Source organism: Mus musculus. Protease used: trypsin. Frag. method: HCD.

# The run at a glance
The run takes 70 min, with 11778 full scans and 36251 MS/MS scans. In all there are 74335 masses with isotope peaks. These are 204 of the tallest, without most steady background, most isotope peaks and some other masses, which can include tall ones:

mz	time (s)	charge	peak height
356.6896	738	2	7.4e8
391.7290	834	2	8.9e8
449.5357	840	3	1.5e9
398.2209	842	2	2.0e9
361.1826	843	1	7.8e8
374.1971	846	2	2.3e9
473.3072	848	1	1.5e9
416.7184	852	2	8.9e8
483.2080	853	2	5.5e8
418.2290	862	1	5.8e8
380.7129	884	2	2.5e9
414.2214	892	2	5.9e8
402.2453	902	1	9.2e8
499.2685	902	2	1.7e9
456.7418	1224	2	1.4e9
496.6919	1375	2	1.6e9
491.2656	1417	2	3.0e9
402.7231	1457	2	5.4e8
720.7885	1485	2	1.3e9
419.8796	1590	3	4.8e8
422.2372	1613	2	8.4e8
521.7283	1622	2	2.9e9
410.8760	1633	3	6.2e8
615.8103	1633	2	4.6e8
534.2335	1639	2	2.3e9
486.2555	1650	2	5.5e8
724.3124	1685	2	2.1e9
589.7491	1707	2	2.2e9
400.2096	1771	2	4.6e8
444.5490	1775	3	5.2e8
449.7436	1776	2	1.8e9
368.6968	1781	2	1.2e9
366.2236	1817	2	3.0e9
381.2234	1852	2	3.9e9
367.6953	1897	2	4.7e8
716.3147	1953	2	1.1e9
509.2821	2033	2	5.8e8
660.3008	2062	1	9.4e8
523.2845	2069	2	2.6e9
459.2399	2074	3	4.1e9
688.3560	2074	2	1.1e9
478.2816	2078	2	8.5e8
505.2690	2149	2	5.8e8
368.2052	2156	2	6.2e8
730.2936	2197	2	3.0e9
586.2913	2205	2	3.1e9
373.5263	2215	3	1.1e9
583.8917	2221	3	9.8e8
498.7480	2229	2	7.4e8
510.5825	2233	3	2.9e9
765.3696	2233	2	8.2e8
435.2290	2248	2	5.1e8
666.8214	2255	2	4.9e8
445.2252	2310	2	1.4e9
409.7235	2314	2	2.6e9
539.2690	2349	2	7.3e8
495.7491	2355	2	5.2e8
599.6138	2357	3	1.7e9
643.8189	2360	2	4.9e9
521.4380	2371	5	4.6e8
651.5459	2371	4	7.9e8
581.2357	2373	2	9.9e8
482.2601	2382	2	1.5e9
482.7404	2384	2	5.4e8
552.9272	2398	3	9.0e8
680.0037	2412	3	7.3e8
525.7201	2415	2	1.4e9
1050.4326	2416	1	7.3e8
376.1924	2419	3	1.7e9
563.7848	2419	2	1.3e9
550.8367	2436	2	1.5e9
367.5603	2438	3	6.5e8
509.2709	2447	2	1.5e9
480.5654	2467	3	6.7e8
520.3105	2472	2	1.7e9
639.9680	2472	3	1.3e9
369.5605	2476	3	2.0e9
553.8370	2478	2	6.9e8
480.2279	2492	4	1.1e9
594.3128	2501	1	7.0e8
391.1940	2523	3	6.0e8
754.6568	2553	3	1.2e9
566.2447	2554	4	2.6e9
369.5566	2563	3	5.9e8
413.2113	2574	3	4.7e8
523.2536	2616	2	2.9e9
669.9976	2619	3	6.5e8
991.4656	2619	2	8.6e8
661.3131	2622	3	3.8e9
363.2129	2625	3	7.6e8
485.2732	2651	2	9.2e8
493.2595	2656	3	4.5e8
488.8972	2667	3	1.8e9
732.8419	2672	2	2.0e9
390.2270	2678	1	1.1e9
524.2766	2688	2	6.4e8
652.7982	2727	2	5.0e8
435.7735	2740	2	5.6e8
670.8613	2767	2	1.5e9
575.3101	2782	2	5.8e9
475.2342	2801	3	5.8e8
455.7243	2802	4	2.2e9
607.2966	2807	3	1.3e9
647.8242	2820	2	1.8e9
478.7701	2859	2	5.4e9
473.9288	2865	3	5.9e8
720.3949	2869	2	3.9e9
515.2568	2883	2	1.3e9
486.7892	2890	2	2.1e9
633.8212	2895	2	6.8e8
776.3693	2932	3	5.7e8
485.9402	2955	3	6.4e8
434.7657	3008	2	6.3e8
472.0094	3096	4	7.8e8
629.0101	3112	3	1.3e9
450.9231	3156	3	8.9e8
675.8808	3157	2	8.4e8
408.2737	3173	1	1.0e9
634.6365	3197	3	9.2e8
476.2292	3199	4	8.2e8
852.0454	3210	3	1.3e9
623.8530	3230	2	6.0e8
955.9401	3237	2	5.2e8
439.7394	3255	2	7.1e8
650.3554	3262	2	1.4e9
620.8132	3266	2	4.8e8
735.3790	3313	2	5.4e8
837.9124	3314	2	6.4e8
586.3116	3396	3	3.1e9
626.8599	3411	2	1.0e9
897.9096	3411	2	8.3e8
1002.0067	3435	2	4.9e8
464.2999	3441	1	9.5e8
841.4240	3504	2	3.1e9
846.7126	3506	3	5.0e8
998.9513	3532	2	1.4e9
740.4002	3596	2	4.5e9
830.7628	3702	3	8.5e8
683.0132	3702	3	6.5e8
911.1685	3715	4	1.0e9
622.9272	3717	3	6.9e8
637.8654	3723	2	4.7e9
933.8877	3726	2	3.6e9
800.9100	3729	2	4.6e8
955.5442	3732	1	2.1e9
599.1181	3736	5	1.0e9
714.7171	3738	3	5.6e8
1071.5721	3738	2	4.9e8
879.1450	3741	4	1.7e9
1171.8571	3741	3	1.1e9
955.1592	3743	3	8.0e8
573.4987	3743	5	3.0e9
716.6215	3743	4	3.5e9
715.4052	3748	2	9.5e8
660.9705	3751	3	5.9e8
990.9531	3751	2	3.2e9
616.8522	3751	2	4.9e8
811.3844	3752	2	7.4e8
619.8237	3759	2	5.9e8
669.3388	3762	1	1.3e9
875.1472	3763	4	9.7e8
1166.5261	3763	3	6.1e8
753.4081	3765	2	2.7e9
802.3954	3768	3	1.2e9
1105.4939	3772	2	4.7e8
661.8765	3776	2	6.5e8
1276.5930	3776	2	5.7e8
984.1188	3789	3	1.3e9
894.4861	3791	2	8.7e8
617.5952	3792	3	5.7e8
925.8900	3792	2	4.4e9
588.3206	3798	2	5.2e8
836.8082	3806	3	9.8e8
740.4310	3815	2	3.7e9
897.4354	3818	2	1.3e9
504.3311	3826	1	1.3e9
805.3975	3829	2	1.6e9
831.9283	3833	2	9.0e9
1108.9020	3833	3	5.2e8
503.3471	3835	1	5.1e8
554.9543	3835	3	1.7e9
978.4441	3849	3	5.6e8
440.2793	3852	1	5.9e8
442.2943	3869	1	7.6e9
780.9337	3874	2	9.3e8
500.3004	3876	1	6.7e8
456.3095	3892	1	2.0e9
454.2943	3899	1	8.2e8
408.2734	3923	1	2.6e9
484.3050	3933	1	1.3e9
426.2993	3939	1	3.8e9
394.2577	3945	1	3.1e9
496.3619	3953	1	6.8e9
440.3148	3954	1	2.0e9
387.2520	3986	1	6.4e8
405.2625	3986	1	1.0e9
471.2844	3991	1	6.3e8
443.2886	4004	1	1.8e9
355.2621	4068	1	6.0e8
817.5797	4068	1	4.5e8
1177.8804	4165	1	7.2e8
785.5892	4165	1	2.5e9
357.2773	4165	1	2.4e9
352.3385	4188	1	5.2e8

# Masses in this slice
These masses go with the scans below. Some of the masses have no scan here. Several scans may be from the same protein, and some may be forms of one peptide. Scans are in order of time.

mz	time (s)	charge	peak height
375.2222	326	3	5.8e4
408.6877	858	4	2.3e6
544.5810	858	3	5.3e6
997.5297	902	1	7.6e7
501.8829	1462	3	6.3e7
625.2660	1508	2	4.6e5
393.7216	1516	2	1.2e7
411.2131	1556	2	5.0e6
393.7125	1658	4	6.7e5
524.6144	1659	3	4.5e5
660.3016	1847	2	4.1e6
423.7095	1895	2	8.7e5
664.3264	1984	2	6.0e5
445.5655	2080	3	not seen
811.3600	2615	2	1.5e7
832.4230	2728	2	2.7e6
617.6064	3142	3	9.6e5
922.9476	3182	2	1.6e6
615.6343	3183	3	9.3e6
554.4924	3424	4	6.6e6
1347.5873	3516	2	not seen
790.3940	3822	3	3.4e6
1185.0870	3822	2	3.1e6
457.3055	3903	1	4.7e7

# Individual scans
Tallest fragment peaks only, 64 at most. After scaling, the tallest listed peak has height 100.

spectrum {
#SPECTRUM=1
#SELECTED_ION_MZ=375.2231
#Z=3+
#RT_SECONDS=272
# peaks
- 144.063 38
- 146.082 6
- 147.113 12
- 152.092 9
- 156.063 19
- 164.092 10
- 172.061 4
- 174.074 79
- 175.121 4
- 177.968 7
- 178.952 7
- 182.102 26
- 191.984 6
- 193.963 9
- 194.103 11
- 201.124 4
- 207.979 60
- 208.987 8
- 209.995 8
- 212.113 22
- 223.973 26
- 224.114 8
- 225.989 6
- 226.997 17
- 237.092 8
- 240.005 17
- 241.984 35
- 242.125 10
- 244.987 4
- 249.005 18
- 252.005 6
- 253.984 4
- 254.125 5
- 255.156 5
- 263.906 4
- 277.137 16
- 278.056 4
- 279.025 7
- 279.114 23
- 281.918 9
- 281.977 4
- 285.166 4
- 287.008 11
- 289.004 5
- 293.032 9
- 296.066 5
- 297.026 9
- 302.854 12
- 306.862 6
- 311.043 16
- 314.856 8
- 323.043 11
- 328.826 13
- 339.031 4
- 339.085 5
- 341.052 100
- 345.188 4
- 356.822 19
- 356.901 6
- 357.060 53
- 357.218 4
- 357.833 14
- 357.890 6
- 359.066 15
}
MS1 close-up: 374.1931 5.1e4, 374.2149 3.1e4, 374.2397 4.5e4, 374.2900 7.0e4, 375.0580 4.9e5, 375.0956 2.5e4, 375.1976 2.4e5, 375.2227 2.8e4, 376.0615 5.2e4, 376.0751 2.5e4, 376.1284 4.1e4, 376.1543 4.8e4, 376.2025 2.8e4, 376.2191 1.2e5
ID: none found

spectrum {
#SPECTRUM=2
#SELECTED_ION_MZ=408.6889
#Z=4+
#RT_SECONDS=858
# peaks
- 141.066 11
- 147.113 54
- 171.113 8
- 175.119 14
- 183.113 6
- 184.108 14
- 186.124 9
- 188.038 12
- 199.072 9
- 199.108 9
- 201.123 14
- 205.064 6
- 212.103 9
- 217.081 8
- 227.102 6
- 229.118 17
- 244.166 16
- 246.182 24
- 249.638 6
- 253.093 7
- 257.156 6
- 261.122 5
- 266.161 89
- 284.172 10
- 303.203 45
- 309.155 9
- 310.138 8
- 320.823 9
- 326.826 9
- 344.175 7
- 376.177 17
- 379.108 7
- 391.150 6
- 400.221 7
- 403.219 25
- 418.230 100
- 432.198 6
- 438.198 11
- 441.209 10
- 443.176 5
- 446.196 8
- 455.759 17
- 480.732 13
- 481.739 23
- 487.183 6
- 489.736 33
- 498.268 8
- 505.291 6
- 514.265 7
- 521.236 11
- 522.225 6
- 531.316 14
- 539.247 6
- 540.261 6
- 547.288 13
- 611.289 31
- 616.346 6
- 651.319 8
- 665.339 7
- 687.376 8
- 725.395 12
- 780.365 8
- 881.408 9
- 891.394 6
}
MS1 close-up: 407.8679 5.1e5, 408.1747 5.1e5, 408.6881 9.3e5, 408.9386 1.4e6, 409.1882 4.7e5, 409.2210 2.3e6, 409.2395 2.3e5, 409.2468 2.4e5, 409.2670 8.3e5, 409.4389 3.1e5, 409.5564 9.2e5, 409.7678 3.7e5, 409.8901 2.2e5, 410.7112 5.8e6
ID: NPPETDPTEHTEHK
Confidence: confident
Fragment assignments: y2-H2O = 266.161; y1 = 147.113; y8^2+ = 489.736; a2 = 184.108; y8-H2O^2+ = 480.732; b4 = 438.198; b5-H2O = 521.236; y2 = 284.172; y7^2+ = 441.209; y8^3+ = 326.826; b2 = 212.103; y7 = 881.408; b3 = 309.155; y5 = 651.319; y6 = 780.365; y4 = 514.265; b5 = 539.247; internal-PETD = 443.176

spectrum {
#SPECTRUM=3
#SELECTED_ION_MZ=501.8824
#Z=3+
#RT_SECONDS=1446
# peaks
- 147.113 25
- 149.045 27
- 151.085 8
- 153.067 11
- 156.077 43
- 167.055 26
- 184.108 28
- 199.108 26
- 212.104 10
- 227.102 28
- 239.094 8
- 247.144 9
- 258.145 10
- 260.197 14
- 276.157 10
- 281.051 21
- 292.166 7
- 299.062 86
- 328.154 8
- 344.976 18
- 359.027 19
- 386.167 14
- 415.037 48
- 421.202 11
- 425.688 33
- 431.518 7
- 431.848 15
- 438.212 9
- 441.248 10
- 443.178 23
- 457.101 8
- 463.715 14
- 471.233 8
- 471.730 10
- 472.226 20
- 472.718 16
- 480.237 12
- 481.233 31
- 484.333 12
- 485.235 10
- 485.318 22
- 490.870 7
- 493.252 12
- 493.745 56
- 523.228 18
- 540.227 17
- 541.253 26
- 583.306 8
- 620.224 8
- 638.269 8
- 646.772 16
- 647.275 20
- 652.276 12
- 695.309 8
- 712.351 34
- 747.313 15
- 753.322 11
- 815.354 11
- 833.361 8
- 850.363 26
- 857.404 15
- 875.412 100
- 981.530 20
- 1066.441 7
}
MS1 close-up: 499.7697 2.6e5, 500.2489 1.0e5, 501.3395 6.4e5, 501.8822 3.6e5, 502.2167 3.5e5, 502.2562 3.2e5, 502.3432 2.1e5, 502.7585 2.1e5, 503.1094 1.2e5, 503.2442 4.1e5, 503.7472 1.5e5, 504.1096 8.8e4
Compared with scan 2, this peptide measures about 128.10 Da lighter. The peaks in common include scan 2's b2. Shifted by that mass, divided by the ion's charge: that scan's y4 to 386.167 (y3 here), y5 to 523.228 (y4 here), y6 to 652.276 (y5 here), y7 to 753.322 (y6 here), y8^2+ to 425.688 (y7^2+ here).
ID: NPPETDPTEHTEH
Confidence: confident
Fragment assignments: y1 = 156.077; y7^2+ = 425.688; a2 = 184.108; y7 = 850.363; y11^2+ 13C = 647.275; y4 = 523.228; y11^2+ = 646.772; y3 = 386.167; y5 = 652.276; y6 = 753.322; b2 = 212.104; y12^2+ = 695.309; y9 = 1066.441; y11^3+ = 431.518

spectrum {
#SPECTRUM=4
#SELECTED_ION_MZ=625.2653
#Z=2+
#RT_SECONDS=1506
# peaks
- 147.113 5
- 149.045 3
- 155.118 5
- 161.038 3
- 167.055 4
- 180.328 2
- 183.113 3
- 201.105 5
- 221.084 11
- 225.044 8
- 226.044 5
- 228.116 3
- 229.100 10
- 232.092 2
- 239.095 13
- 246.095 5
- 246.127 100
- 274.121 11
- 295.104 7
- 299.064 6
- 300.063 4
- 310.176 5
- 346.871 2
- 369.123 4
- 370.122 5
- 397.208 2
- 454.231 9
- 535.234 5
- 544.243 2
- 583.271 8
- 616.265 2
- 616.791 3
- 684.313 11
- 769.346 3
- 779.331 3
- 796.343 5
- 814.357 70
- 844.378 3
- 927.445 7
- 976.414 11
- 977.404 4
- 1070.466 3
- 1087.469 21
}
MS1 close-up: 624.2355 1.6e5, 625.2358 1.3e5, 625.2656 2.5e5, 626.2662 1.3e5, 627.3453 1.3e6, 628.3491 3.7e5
ID: no reliable match

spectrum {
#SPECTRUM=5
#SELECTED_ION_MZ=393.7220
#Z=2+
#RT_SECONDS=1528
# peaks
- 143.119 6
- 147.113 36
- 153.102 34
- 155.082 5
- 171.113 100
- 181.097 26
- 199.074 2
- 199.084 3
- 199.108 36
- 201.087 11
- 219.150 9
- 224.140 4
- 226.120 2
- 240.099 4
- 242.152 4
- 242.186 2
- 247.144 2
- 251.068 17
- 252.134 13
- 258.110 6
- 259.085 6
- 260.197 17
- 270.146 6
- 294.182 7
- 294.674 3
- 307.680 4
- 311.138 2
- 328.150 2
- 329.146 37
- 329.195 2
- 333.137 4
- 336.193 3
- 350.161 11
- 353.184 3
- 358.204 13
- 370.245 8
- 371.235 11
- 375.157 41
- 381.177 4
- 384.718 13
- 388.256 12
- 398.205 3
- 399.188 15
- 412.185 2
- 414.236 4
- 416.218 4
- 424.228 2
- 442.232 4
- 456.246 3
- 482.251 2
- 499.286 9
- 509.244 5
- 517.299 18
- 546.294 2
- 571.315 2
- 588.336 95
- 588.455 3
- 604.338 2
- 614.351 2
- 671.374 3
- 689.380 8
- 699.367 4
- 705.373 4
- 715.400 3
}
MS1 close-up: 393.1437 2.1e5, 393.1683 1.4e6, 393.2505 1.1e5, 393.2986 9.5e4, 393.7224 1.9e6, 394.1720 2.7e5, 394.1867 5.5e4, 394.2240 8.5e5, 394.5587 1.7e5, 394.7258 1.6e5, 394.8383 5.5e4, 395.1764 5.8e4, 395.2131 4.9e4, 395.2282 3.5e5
ID: ATPEQIK
Confidence: tentative
Lower-ranked matches: ATPEIQK [doubtful]
These differ by one swap of neighbours.
Fragment assignments for the first candidate: y1 = 147.113; y4 = 517.299; y2 = 260.197; b4 = 399.188; prec-H2O^2+ = 384.718; b3-H2O = 252.134; y6^2+ = 358.204; y3 = 388.256; y4-H2O = 499.286; y3-H2O = 370.245; b3 = 270.146; b2-H2O = 155.082; y5^2+ = 307.680; a3 = 242.152; b4-H2O = 381.177; y6 = 715.400; y2-H2O = 242.186; internal-TPE = 328.150; y5 = 614.351

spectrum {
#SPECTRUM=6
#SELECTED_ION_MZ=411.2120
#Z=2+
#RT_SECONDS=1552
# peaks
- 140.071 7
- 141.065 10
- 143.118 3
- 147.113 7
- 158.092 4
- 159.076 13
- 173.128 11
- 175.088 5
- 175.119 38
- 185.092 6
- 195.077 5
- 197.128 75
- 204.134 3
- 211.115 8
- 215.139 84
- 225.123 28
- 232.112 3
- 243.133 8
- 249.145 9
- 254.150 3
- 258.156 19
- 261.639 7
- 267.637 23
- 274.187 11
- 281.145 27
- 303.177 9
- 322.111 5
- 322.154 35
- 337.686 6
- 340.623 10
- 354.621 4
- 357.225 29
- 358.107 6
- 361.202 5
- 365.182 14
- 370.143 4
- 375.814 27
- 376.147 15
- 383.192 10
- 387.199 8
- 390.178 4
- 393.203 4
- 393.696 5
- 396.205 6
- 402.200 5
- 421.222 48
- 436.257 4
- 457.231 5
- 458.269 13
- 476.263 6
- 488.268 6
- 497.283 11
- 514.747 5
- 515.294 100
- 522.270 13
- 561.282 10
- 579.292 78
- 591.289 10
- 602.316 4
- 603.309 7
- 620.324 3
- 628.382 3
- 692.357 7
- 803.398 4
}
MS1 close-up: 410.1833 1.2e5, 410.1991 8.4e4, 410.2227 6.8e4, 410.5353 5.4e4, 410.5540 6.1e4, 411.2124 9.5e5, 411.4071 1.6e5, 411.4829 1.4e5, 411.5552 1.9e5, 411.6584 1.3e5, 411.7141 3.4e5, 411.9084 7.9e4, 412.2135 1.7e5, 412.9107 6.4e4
ID: ELGTVM(+15.99)R
Confidence: fairly confident
Fragment assignments: y5-CH4SO = 515.294; a2 = 215.139; y5 = 579.292; y3 = 421.222; y1 = 175.119; y2 = 322.154; y3-CH4SO = 357.225; b2-H2O = 225.123; y5-H2O^2+ = 281.145; y2-CH4SO = 258.156; y4-CH4SO = 458.269; y4 = 522.270; internal-GT = 159.076; internal-GT-H2O = 141.065; y5-H2O = 561.282; b4-H2O = 383.192; b2 = 243.133; y4^2+ = 261.639; y6-H2O^2+ = 337.686; y1-NH3 = 158.092; y6-CH4SO = 628.382

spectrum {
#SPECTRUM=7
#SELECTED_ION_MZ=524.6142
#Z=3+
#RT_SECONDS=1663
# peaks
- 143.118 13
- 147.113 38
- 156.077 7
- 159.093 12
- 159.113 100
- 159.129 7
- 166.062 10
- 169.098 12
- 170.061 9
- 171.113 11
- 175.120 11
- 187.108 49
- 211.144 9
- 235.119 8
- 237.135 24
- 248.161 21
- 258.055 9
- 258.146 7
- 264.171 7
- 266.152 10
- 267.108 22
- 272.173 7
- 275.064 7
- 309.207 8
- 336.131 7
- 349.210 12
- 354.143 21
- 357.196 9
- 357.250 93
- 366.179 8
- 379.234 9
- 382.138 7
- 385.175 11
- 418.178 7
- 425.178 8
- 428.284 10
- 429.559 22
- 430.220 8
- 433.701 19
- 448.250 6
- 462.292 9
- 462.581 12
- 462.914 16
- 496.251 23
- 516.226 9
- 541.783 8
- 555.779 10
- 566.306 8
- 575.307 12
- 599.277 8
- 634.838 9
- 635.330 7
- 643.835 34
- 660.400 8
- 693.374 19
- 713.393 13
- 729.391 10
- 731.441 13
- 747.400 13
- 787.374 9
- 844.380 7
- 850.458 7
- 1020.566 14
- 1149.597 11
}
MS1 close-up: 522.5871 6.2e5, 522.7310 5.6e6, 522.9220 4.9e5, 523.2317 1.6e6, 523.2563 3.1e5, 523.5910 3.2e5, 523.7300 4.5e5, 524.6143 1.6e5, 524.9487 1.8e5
ID: SVVHEGLHNHLTTK
Confidence: confident
Fragment assignments: a2 = 159.113; b2 = 187.108; y1 = 147.113; y11^2+ = 643.835; internal-VH = 237.135; internal-HE = 267.108; y11^3+ = 429.559; y2 = 248.161; y12^2+ = 693.374; y12^3+ 13C = 462.914; y9 = 1020.566; internal-GL-CO = 143.118; y6 = 713.393; b2-H2O = 169.098; y12^3+ = 462.581; y3 = 349.210; y10^2+ = 575.307; y10 = 1149.597; internal-GL = 171.113; b10^2+ = 555.779; y4 = 462.292; y6^2+ = 357.196; y11-H2O^2+ = 634.838; internal-VHE = 366.179; y10-H2O^2+ = 566.306; b8^2+ = 430.220; y7 = 850.458; y11-NH3^2+ = 635.330

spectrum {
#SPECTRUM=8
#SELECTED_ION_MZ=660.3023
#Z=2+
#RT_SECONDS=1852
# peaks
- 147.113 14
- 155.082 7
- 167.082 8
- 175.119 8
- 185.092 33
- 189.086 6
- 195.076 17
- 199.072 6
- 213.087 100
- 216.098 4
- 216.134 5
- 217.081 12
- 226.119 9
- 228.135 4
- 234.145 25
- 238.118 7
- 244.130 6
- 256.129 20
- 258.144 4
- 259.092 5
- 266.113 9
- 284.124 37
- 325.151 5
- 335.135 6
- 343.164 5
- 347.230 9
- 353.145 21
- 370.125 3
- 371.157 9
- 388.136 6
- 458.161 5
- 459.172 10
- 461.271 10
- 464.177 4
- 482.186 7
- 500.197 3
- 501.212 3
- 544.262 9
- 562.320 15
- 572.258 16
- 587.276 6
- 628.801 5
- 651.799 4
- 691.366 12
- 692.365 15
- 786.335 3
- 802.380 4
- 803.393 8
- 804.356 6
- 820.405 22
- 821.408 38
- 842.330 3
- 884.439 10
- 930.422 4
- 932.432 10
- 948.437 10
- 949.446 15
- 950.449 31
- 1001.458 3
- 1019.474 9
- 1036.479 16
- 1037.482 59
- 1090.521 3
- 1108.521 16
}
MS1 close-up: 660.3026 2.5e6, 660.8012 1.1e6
ID: (+26.02)-EGASEEETNLSK
Confidence: fairly confident
Fragment assignments: b2 = 213.087; b3 = 284.124; a2 = 185.092; y2 = 234.145; y7 = 820.405; b4-H2O = 353.145; a3 = 256.129; b2-H2O = 195.076; y9 = 1036.479; y8 = 949.446; y5 = 562.320; y1 = 147.113; y6 = 691.366; internal-SE = 217.081; y4 = 461.271; b4 = 371.157; b3-H2O = 266.113; y3 = 347.230; b5-H2O = 482.186; internal-SE-H2O = 199.072; internal-EEE = 388.136; internal-SE-CO = 189.086; internal-EE = 259.092; y2-H2O = 216.134; internal-TN = 216.098; internal-NL = 228.135; internal-EEE-H2O = 370.125; b5 = 500.197

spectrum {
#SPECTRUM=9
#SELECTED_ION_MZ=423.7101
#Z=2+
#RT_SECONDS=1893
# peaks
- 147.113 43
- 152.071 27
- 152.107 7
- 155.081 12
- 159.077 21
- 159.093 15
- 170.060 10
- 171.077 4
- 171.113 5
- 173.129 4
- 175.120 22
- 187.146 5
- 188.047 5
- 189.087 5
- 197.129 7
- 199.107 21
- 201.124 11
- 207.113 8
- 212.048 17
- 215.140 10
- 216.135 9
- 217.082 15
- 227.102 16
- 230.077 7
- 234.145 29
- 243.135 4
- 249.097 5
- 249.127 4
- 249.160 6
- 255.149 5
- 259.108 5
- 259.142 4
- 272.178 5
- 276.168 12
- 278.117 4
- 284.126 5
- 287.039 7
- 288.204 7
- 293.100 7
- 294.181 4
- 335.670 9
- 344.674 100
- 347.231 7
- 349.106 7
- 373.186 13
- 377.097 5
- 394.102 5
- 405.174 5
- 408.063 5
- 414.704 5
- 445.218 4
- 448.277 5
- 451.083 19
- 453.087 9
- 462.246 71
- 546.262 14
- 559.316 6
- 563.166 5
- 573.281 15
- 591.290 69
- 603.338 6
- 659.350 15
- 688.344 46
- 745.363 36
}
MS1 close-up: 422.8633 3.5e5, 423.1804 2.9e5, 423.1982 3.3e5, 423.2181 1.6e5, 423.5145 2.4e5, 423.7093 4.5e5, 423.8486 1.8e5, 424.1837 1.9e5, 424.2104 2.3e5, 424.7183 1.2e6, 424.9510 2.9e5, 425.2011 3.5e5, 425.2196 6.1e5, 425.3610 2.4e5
ID: TGPEWTR
Confidence: confident
Fragment assignments: y5^2+ = 344.674; y3 = 462.246; y4 = 591.290; y5 = 688.344; y6 = 745.363; y1 = 175.120; b2 = 159.077; internal-PE-CO = 199.107; internal-PE = 227.102; y4-H2O = 573.281; immonium W = 159.093; y6^2+ = 373.186; y2 = 276.168; internal-GP = 155.081; y5-H2O^2+ = 335.670; prec-H2O^2+ = 414.704; internal-GPE = 284.126; y2-NH3 = 259.142; y3-NH3 = 445.218

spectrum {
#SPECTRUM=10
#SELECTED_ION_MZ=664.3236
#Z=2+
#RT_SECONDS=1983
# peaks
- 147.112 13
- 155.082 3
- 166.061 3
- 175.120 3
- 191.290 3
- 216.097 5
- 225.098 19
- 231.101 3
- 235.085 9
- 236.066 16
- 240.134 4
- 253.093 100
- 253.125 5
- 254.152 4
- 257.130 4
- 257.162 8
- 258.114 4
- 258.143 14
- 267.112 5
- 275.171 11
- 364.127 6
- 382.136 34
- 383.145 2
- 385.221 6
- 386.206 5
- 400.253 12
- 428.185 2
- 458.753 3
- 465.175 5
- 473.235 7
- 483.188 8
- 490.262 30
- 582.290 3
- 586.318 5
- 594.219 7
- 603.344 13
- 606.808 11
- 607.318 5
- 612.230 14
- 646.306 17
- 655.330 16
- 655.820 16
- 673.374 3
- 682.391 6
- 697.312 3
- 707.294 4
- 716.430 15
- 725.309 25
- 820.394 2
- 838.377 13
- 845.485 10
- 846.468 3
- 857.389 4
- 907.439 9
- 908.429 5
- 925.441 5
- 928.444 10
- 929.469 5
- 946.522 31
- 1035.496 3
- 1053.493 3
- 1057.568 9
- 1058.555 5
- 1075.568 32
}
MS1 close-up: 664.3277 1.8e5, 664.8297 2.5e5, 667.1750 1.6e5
ID: DHETELLSQQK
Confidence: fairly confident
Fragment assignments: b2 = 253.093; b3 = 382.136; y9 = 1075.568; y8 = 946.522; y4 = 490.262; b6 = 725.309; a2 = 225.098; prec-H2O^2+ = 655.330; prec-NH3^2+ = 655.820; y6 = 716.430; b5 = 612.230; y2-NH3 = 258.143; y1 = 147.112; y5 = 603.344; y2 = 275.171; y10^2+ = 606.808; y7 = 845.485; b2-H2O = 235.085; y9-H2O = 1057.568; b4 = 483.188; y2-H2O = 257.162; b5-H2O = 594.219; y4-NH3 = 473.235; b3-H2O = 364.127; y3-H2O = 385.221; b8 = 925.441; y3-NH3 = 386.206; y9-NH3 = 1058.555; b4-H2O = 465.175; y5-NH3 = 586.318; internal-SQ = 216.097; b6-H2O = 707.294; a6 = 697.312; b9 = 1053.493; b7-H2O = 820.394

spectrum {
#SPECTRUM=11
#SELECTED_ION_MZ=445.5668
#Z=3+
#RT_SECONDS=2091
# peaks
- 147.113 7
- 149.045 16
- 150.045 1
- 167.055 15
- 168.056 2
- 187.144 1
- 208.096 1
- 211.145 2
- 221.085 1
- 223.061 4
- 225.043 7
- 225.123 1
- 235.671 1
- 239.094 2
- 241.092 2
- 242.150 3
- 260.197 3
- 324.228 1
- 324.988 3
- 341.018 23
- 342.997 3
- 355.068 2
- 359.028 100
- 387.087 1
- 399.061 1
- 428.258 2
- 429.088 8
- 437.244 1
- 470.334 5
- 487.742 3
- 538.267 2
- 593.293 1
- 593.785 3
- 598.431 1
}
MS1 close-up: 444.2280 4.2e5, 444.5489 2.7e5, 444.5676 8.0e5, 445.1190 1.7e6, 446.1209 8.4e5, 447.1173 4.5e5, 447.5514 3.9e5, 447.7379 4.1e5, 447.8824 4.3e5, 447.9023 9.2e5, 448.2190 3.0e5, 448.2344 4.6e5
ID: not identified

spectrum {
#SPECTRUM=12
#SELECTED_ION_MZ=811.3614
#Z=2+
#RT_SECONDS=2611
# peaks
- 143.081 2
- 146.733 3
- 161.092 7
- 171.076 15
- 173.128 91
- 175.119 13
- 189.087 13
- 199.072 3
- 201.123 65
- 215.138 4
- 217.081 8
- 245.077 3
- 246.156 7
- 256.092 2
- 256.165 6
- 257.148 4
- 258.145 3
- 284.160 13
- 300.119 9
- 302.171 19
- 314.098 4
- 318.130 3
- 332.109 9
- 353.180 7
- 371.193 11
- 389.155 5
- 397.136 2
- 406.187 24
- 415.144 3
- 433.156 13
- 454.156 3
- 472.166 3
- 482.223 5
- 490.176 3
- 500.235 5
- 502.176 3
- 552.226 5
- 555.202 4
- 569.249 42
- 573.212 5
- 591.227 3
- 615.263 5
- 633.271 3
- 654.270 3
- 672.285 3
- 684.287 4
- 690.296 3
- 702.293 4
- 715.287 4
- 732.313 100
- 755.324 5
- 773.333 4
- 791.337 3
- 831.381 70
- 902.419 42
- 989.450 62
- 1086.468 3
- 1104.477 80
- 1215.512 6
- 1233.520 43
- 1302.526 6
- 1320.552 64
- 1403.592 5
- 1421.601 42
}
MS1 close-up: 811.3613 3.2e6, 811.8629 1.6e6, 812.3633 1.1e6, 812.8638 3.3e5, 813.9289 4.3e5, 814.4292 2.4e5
ID: SLTSEDSAVYYC(+57.02)AR
Confidence: confident
Fragment assignments: y5 = 732.313; a2 = 173.128; y9 = 1104.477; y6 = 831.381; b2 = 201.123; y11 = 1320.552; y8 = 989.450; y10 = 1233.520; y4 = 569.249; y12 = 1421.601; y7 = 902.419; y3 = 406.187; b3 = 302.171; internal-TS-H2O = 171.076; internal-TS = 189.087; y1 = 175.119; b3-H2O = 284.160; internal-TSED = 433.156; b4-H2O = 371.193; internal-TSE-H2O = 300.119; internal-SED = 332.109; internal-SE = 217.081; internal-TS-CO = 161.092; y2 = 246.156; y10-H2O = 1215.512; y4-NH3 = 552.226; b5-H2O = 500.235; y12-H2O = 1403.592; b6-H2O = 615.263; b8-H2O = 773.333; b7-H2O = 702.293; internal-LT = 215.138; y5-NH3 = 715.287; internal-SED-H2O = 314.098; internal-SE-H2O = 199.072; y9-H2O = 1086.468; internal-TSE = 318.130; internal-ED = 245.077; b8 = 791.337; internal-SAV = 258.145; b6 = 633.271

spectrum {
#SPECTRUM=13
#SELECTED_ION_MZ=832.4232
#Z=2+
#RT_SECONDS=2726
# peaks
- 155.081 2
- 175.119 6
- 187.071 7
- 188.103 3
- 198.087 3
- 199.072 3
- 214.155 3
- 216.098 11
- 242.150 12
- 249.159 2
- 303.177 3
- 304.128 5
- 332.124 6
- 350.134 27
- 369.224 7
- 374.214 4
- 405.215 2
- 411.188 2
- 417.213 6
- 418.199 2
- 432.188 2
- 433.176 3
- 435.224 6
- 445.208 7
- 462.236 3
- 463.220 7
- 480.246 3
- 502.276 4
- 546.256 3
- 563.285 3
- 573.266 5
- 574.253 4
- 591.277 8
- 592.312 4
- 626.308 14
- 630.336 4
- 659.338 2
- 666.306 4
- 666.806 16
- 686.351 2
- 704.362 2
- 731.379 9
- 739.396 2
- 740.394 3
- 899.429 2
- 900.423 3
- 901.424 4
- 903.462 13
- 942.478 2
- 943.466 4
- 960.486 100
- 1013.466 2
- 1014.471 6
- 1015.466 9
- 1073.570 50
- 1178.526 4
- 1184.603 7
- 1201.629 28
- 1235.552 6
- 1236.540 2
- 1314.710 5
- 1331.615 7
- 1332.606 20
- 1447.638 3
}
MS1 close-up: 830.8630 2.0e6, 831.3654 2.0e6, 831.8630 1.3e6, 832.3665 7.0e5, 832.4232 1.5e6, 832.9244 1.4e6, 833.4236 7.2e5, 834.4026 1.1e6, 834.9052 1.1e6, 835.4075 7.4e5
ID: EGYLQIGATTQQAQR
Confidence: confident
Fragment assignments: y9 = 960.486; y10 = 1073.570; y11 = 1201.629; b3 = 350.134; y8 = 903.462; internal-LQ = 242.150; y6 = 731.379; b5 = 591.277; b4-H2O = 445.208; y11-NH3 = 1184.603; b4 = 463.220; b2 = 187.071; b3-H2O = 332.124; y1 = 175.119; a4 = 435.224; y12 = 1314.710; b5-H2O = 573.266; y11-H2O^2+ = 592.312; y4 = 502.276; y5 = 630.336; y3 = 374.214; b5-NH3 = 574.253; y9-NH3 = 943.466; internal-GYLQ = 462.236; internal-LQ-CO = 214.155; a5 = 563.285; y2 = 303.177; y9-H2O = 942.478; b6 = 704.362; internal-YLQ = 405.215; y13^2+ = 739.396; b6-H2O = 686.351

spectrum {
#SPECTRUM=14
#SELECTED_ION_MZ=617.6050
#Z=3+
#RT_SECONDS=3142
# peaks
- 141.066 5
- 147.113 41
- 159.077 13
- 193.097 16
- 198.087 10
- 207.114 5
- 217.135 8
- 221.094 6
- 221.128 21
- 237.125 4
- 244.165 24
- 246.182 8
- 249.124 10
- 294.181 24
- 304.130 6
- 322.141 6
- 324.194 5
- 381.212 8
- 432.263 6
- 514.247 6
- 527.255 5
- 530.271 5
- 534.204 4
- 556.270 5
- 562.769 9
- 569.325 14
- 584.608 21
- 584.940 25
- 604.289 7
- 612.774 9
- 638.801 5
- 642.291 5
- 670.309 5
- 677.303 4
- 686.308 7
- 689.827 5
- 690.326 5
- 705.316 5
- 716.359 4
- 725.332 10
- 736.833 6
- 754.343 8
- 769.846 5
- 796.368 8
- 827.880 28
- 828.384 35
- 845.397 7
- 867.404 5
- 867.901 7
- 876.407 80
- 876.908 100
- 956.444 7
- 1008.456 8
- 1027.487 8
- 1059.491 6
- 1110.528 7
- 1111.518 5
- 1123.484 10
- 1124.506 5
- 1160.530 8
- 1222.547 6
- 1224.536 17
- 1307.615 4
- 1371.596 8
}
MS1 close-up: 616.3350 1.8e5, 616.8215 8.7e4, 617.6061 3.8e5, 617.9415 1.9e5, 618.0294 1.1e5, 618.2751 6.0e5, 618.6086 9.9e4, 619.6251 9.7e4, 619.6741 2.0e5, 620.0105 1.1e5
ID: ASGYTFTDYEM(+15.99)HWVK
Confidence: confident
Fragment assignments: y1 = 147.113; y6-NH3 = 828.384; y9 = 1224.536; y4 = 569.325; b2 = 159.077; b3-H2O = 198.087; y8 = 1123.484; y9^2+ = 612.774; y7 = 1008.456; y2 = 246.182; y10 = 1371.596; y10^2+ = 686.308; y6 = 845.397; internal-GYT = 322.141; internal-GYT-H2O = 304.130; y11^2+ = 736.833; y8-CH4SO = 1059.491; y3 = 432.263; b2-H2O = 141.066; y10-H2O^2+ = 677.303; y5 = 716.359; y10-CH4SO = 1307.615

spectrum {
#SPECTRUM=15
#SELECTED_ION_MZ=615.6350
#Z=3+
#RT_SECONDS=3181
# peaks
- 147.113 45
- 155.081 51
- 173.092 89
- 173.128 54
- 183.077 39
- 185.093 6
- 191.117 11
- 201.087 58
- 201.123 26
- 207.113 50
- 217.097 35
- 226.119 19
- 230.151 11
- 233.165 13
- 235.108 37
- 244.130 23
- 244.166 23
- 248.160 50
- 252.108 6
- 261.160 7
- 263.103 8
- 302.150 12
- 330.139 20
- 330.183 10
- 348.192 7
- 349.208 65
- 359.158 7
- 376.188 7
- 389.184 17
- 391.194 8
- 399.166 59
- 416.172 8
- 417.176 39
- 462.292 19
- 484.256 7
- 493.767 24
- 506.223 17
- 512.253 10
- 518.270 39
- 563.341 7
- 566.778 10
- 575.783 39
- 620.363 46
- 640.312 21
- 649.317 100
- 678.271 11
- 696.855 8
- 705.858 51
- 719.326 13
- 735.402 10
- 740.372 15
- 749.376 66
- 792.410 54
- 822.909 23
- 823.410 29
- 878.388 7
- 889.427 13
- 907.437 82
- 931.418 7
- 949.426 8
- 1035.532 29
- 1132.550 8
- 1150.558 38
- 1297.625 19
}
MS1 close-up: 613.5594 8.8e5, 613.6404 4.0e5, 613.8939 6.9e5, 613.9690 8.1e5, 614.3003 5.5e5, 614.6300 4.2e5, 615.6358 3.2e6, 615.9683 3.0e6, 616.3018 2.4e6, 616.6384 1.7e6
ID: EAFSLFDKDGDGTITTK
Confidence: confident
Fragment assignments: y12^2+ = 649.317; a2 = 173.092; y9 = 907.437; y14^2+ = 749.376; y3 = 349.208; b2 = 201.087; internal-SL-CO = 173.128; y8 = 792.410; y13^2+ = 705.858; y2 = 248.160; internal-FS-CO = 207.113; y6 = 620.363; y1 = 147.113; y11^2+ = 575.783; b2-H2O = 183.077; b4-H2O = 417.176; y10^2+ = 518.270; y11 = 1150.558; internal-FS = 235.108; internal-FS-H2O = 217.097; y15^2+ 13C = 823.410; y10 = 1035.532; internal-SL = 201.123; internal-DK = 244.130; y15^2+ = 822.909; y12-H2O^2+ = 640.312; y4 = 462.292; y12 = 1297.625; internal-FDKD = 506.223; y14-H2O^2+ = 740.372; internal-LF-CO = 233.165; y9-H2O = 889.427; y2-H2O = 230.151; y11-H2O^2+ = 566.778; internal-FSL-H2O = 330.183; internal-FDK = 391.194; y13-H2O^2+ = 696.855; y11-H2O = 1132.550; internal-FD = 263.103; y5 = 563.341; internal-LF = 261.160; internal-FSL = 348.192; internal-LFD = 376.188; internal-DKD = 359.158

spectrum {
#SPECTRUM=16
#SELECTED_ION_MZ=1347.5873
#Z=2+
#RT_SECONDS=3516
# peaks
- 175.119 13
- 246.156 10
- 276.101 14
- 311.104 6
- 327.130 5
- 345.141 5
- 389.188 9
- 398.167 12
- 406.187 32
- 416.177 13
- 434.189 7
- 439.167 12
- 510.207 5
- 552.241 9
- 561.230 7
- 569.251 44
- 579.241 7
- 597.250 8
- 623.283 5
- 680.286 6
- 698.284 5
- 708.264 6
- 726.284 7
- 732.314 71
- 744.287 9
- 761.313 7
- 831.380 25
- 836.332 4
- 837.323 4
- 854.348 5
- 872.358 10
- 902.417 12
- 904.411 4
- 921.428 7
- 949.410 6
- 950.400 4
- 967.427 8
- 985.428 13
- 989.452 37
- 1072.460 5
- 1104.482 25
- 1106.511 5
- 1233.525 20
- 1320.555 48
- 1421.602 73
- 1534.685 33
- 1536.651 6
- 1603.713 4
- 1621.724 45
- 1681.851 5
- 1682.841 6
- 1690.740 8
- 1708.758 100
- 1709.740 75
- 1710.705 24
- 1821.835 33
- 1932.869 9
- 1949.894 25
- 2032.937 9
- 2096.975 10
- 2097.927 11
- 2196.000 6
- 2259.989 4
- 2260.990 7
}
ID: SSSTAYM(+15.99)QLSSLTSEDSAVYYC(+57.02)AR as its M+1 isotope
Confidence: fairly confident
Fragment assignments: y15 = 1708.758; y12 = 1421.602; y5 = 732.314; y11 = 1320.555; y14 = 1621.724; y4 = 569.251; y8 = 989.452; y13 = 1534.685; y16 = 1821.835; y3 = 406.187; y6 = 831.380; y9 = 1104.482; y17 = 1949.894; y10 = 1233.525; internal-M(+15.99)Q = 276.101; y1 = 175.119; b9 = 985.428; b5-H2O = 416.177; internal-YM(+15.99)Q = 439.167; y7 = 902.417; y2 = 246.156; y17-NH3 = 1932.869; y18-CH4SO = 2032.937; internal-M(+15.99)QL = 389.188; b7 = 744.287; b9-H2O = 967.427; y15-H2O = 1690.740; b6 = 597.250; b9-CH4SO = 921.428; b6-H2O = 579.241; b7-H2O = 726.284; y19 13C = 2260.990; b5 = 434.189; b7-CH4SO = 680.286; internal-YM(+15.99) = 311.104; y19-CH4SO = 2196.000; b4-H2O = 345.141; b10 = 1072.460; y19 = 2259.989; y14-H2O = 1603.713

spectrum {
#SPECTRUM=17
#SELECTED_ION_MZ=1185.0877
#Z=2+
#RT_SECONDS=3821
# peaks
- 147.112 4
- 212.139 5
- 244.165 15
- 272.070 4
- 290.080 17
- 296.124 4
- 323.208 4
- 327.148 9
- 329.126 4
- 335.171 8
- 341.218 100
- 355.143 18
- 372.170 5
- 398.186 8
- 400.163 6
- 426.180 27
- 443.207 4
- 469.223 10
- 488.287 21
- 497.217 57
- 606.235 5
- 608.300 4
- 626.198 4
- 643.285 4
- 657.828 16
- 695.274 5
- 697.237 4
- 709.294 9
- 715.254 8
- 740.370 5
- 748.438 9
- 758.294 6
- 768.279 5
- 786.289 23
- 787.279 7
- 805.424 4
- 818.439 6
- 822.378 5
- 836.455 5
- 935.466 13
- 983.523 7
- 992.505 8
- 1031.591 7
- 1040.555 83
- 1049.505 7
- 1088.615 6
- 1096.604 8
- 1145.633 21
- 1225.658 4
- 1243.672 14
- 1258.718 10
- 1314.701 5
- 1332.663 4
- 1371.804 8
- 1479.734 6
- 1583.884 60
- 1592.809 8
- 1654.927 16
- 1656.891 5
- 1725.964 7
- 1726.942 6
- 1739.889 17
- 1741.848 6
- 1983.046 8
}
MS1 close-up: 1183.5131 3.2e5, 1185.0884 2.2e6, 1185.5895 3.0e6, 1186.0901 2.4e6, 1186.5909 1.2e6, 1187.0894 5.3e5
ID: EC(+57.02)PPC(+57.02)AAPDLLGGPSVFIFPPK
Confidence: confident
Fragment assignments: y3 = 341.218; y20^2+ = 1040.555; y15 = 1583.884; internal-PPC(+57.02)AA = 497.217; internal-PPC(+57.02)A = 426.180; b7 = 786.289; y11 = 1145.633; y4 = 488.287; internal-C(+57.02)PP = 355.143; b2 = 290.080; y16 = 1654.927; y2 = 244.165; y12 = 1258.718; y6 = 748.438; b6 = 715.254; y19 = 1983.046; y13 = 1371.804; y9 = 1031.591; y17 = 1725.964; a7 = 758.294; y10 = 1088.615; internal-PC(+57.02)AA = 400.163; b7-H2O = 768.279; y3-H2O = 323.208; b6-H2O = 697.237; internal-PC(+57.02)A = 329.126; b2-H2O = 272.070; y1 = 147.112

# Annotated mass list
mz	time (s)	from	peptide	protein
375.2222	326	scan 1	unknown	-
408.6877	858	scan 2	NPPETDPTEHTEHK	Ces1c
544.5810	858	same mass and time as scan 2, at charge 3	NPPETDPTEHTEHK	Ces1c
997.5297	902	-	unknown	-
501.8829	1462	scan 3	NPPETDPTEHTEH	Ces1c
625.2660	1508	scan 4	unknown	-
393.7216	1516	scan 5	ATPEQIK (only a guess)	-
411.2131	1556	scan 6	ELGTVM(+15.99)R	Calm1 (or a close relative)
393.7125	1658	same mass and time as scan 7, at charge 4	SVVHEGLHNHLTTK	Ig-like domain-containing protein (Q9D8L4)
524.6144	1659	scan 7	SVVHEGLHNHLTTK	Ig-like domain-containing protein (Q9D8L4)
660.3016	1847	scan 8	(+26.02)-EGASEEETNLSK	Ces1c
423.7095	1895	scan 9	TGPEWTR	Complement C2 (B8JJN0)
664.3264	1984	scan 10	DHETELLSQQK	Complement C2 (B8JJN0)
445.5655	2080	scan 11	unknown	-
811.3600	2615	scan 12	SLTSEDSAVYYC(+57.02)AR	a variant or close relative of Ig-like domain-containing protein (Q9D8L4)
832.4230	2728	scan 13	EGYLQIGATTQQAQR	Ces1c
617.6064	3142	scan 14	ASGYTFTDYEM(+15.99)HWVK	a variant or close relative of Ig-like domain-containing protein (Q9D8L4)
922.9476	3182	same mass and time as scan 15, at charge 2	EAFSLFDKDGDGTITTK	Calm1
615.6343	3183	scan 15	EAFSLFDKDGDGTITTK	Calm1
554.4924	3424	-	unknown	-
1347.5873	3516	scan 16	SSSTAYM(+15.99)QLSSLTSEDSAVYYC(+57.02)AR as its M+1 isotope	-
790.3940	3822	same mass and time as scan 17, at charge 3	EC(+57.02)PPC(+57.02)AAPDLLGGPSVFIFPPK	Ig-like domain-containing protein (Q9D8L4)
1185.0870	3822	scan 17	EC(+57.02)PPC(+57.02)AAPDLLGGPSVFIFPPK	Ig-like domain-containing protein (Q9D8L4)
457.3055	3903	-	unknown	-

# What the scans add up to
- Scans 2, 3, 8 and 13: 4 peptides of Carboxylesterase 1C (Ces1c, P23953). These scans cover residues 470-481, 511-525 and 541-554 of its 554 residues.
- Scans 6 and 15: 2 peptides of Calmodulin-1 (Calm1, P0DP26). These scans cover residues 15-38 of its 149 residues. 1 of the peptides could also come from a close relative.
- Scans 7, 12, 14 and 17: 4 peptides of Ig-like domain-containing protein (Q9D8L4) or of its close relatives.
- Scans 9 and 10: 2 peptides of Complement C2 (Gm20547, B8JJN0). These scans cover residues 458-468 and 487-493 of its 1276 residues.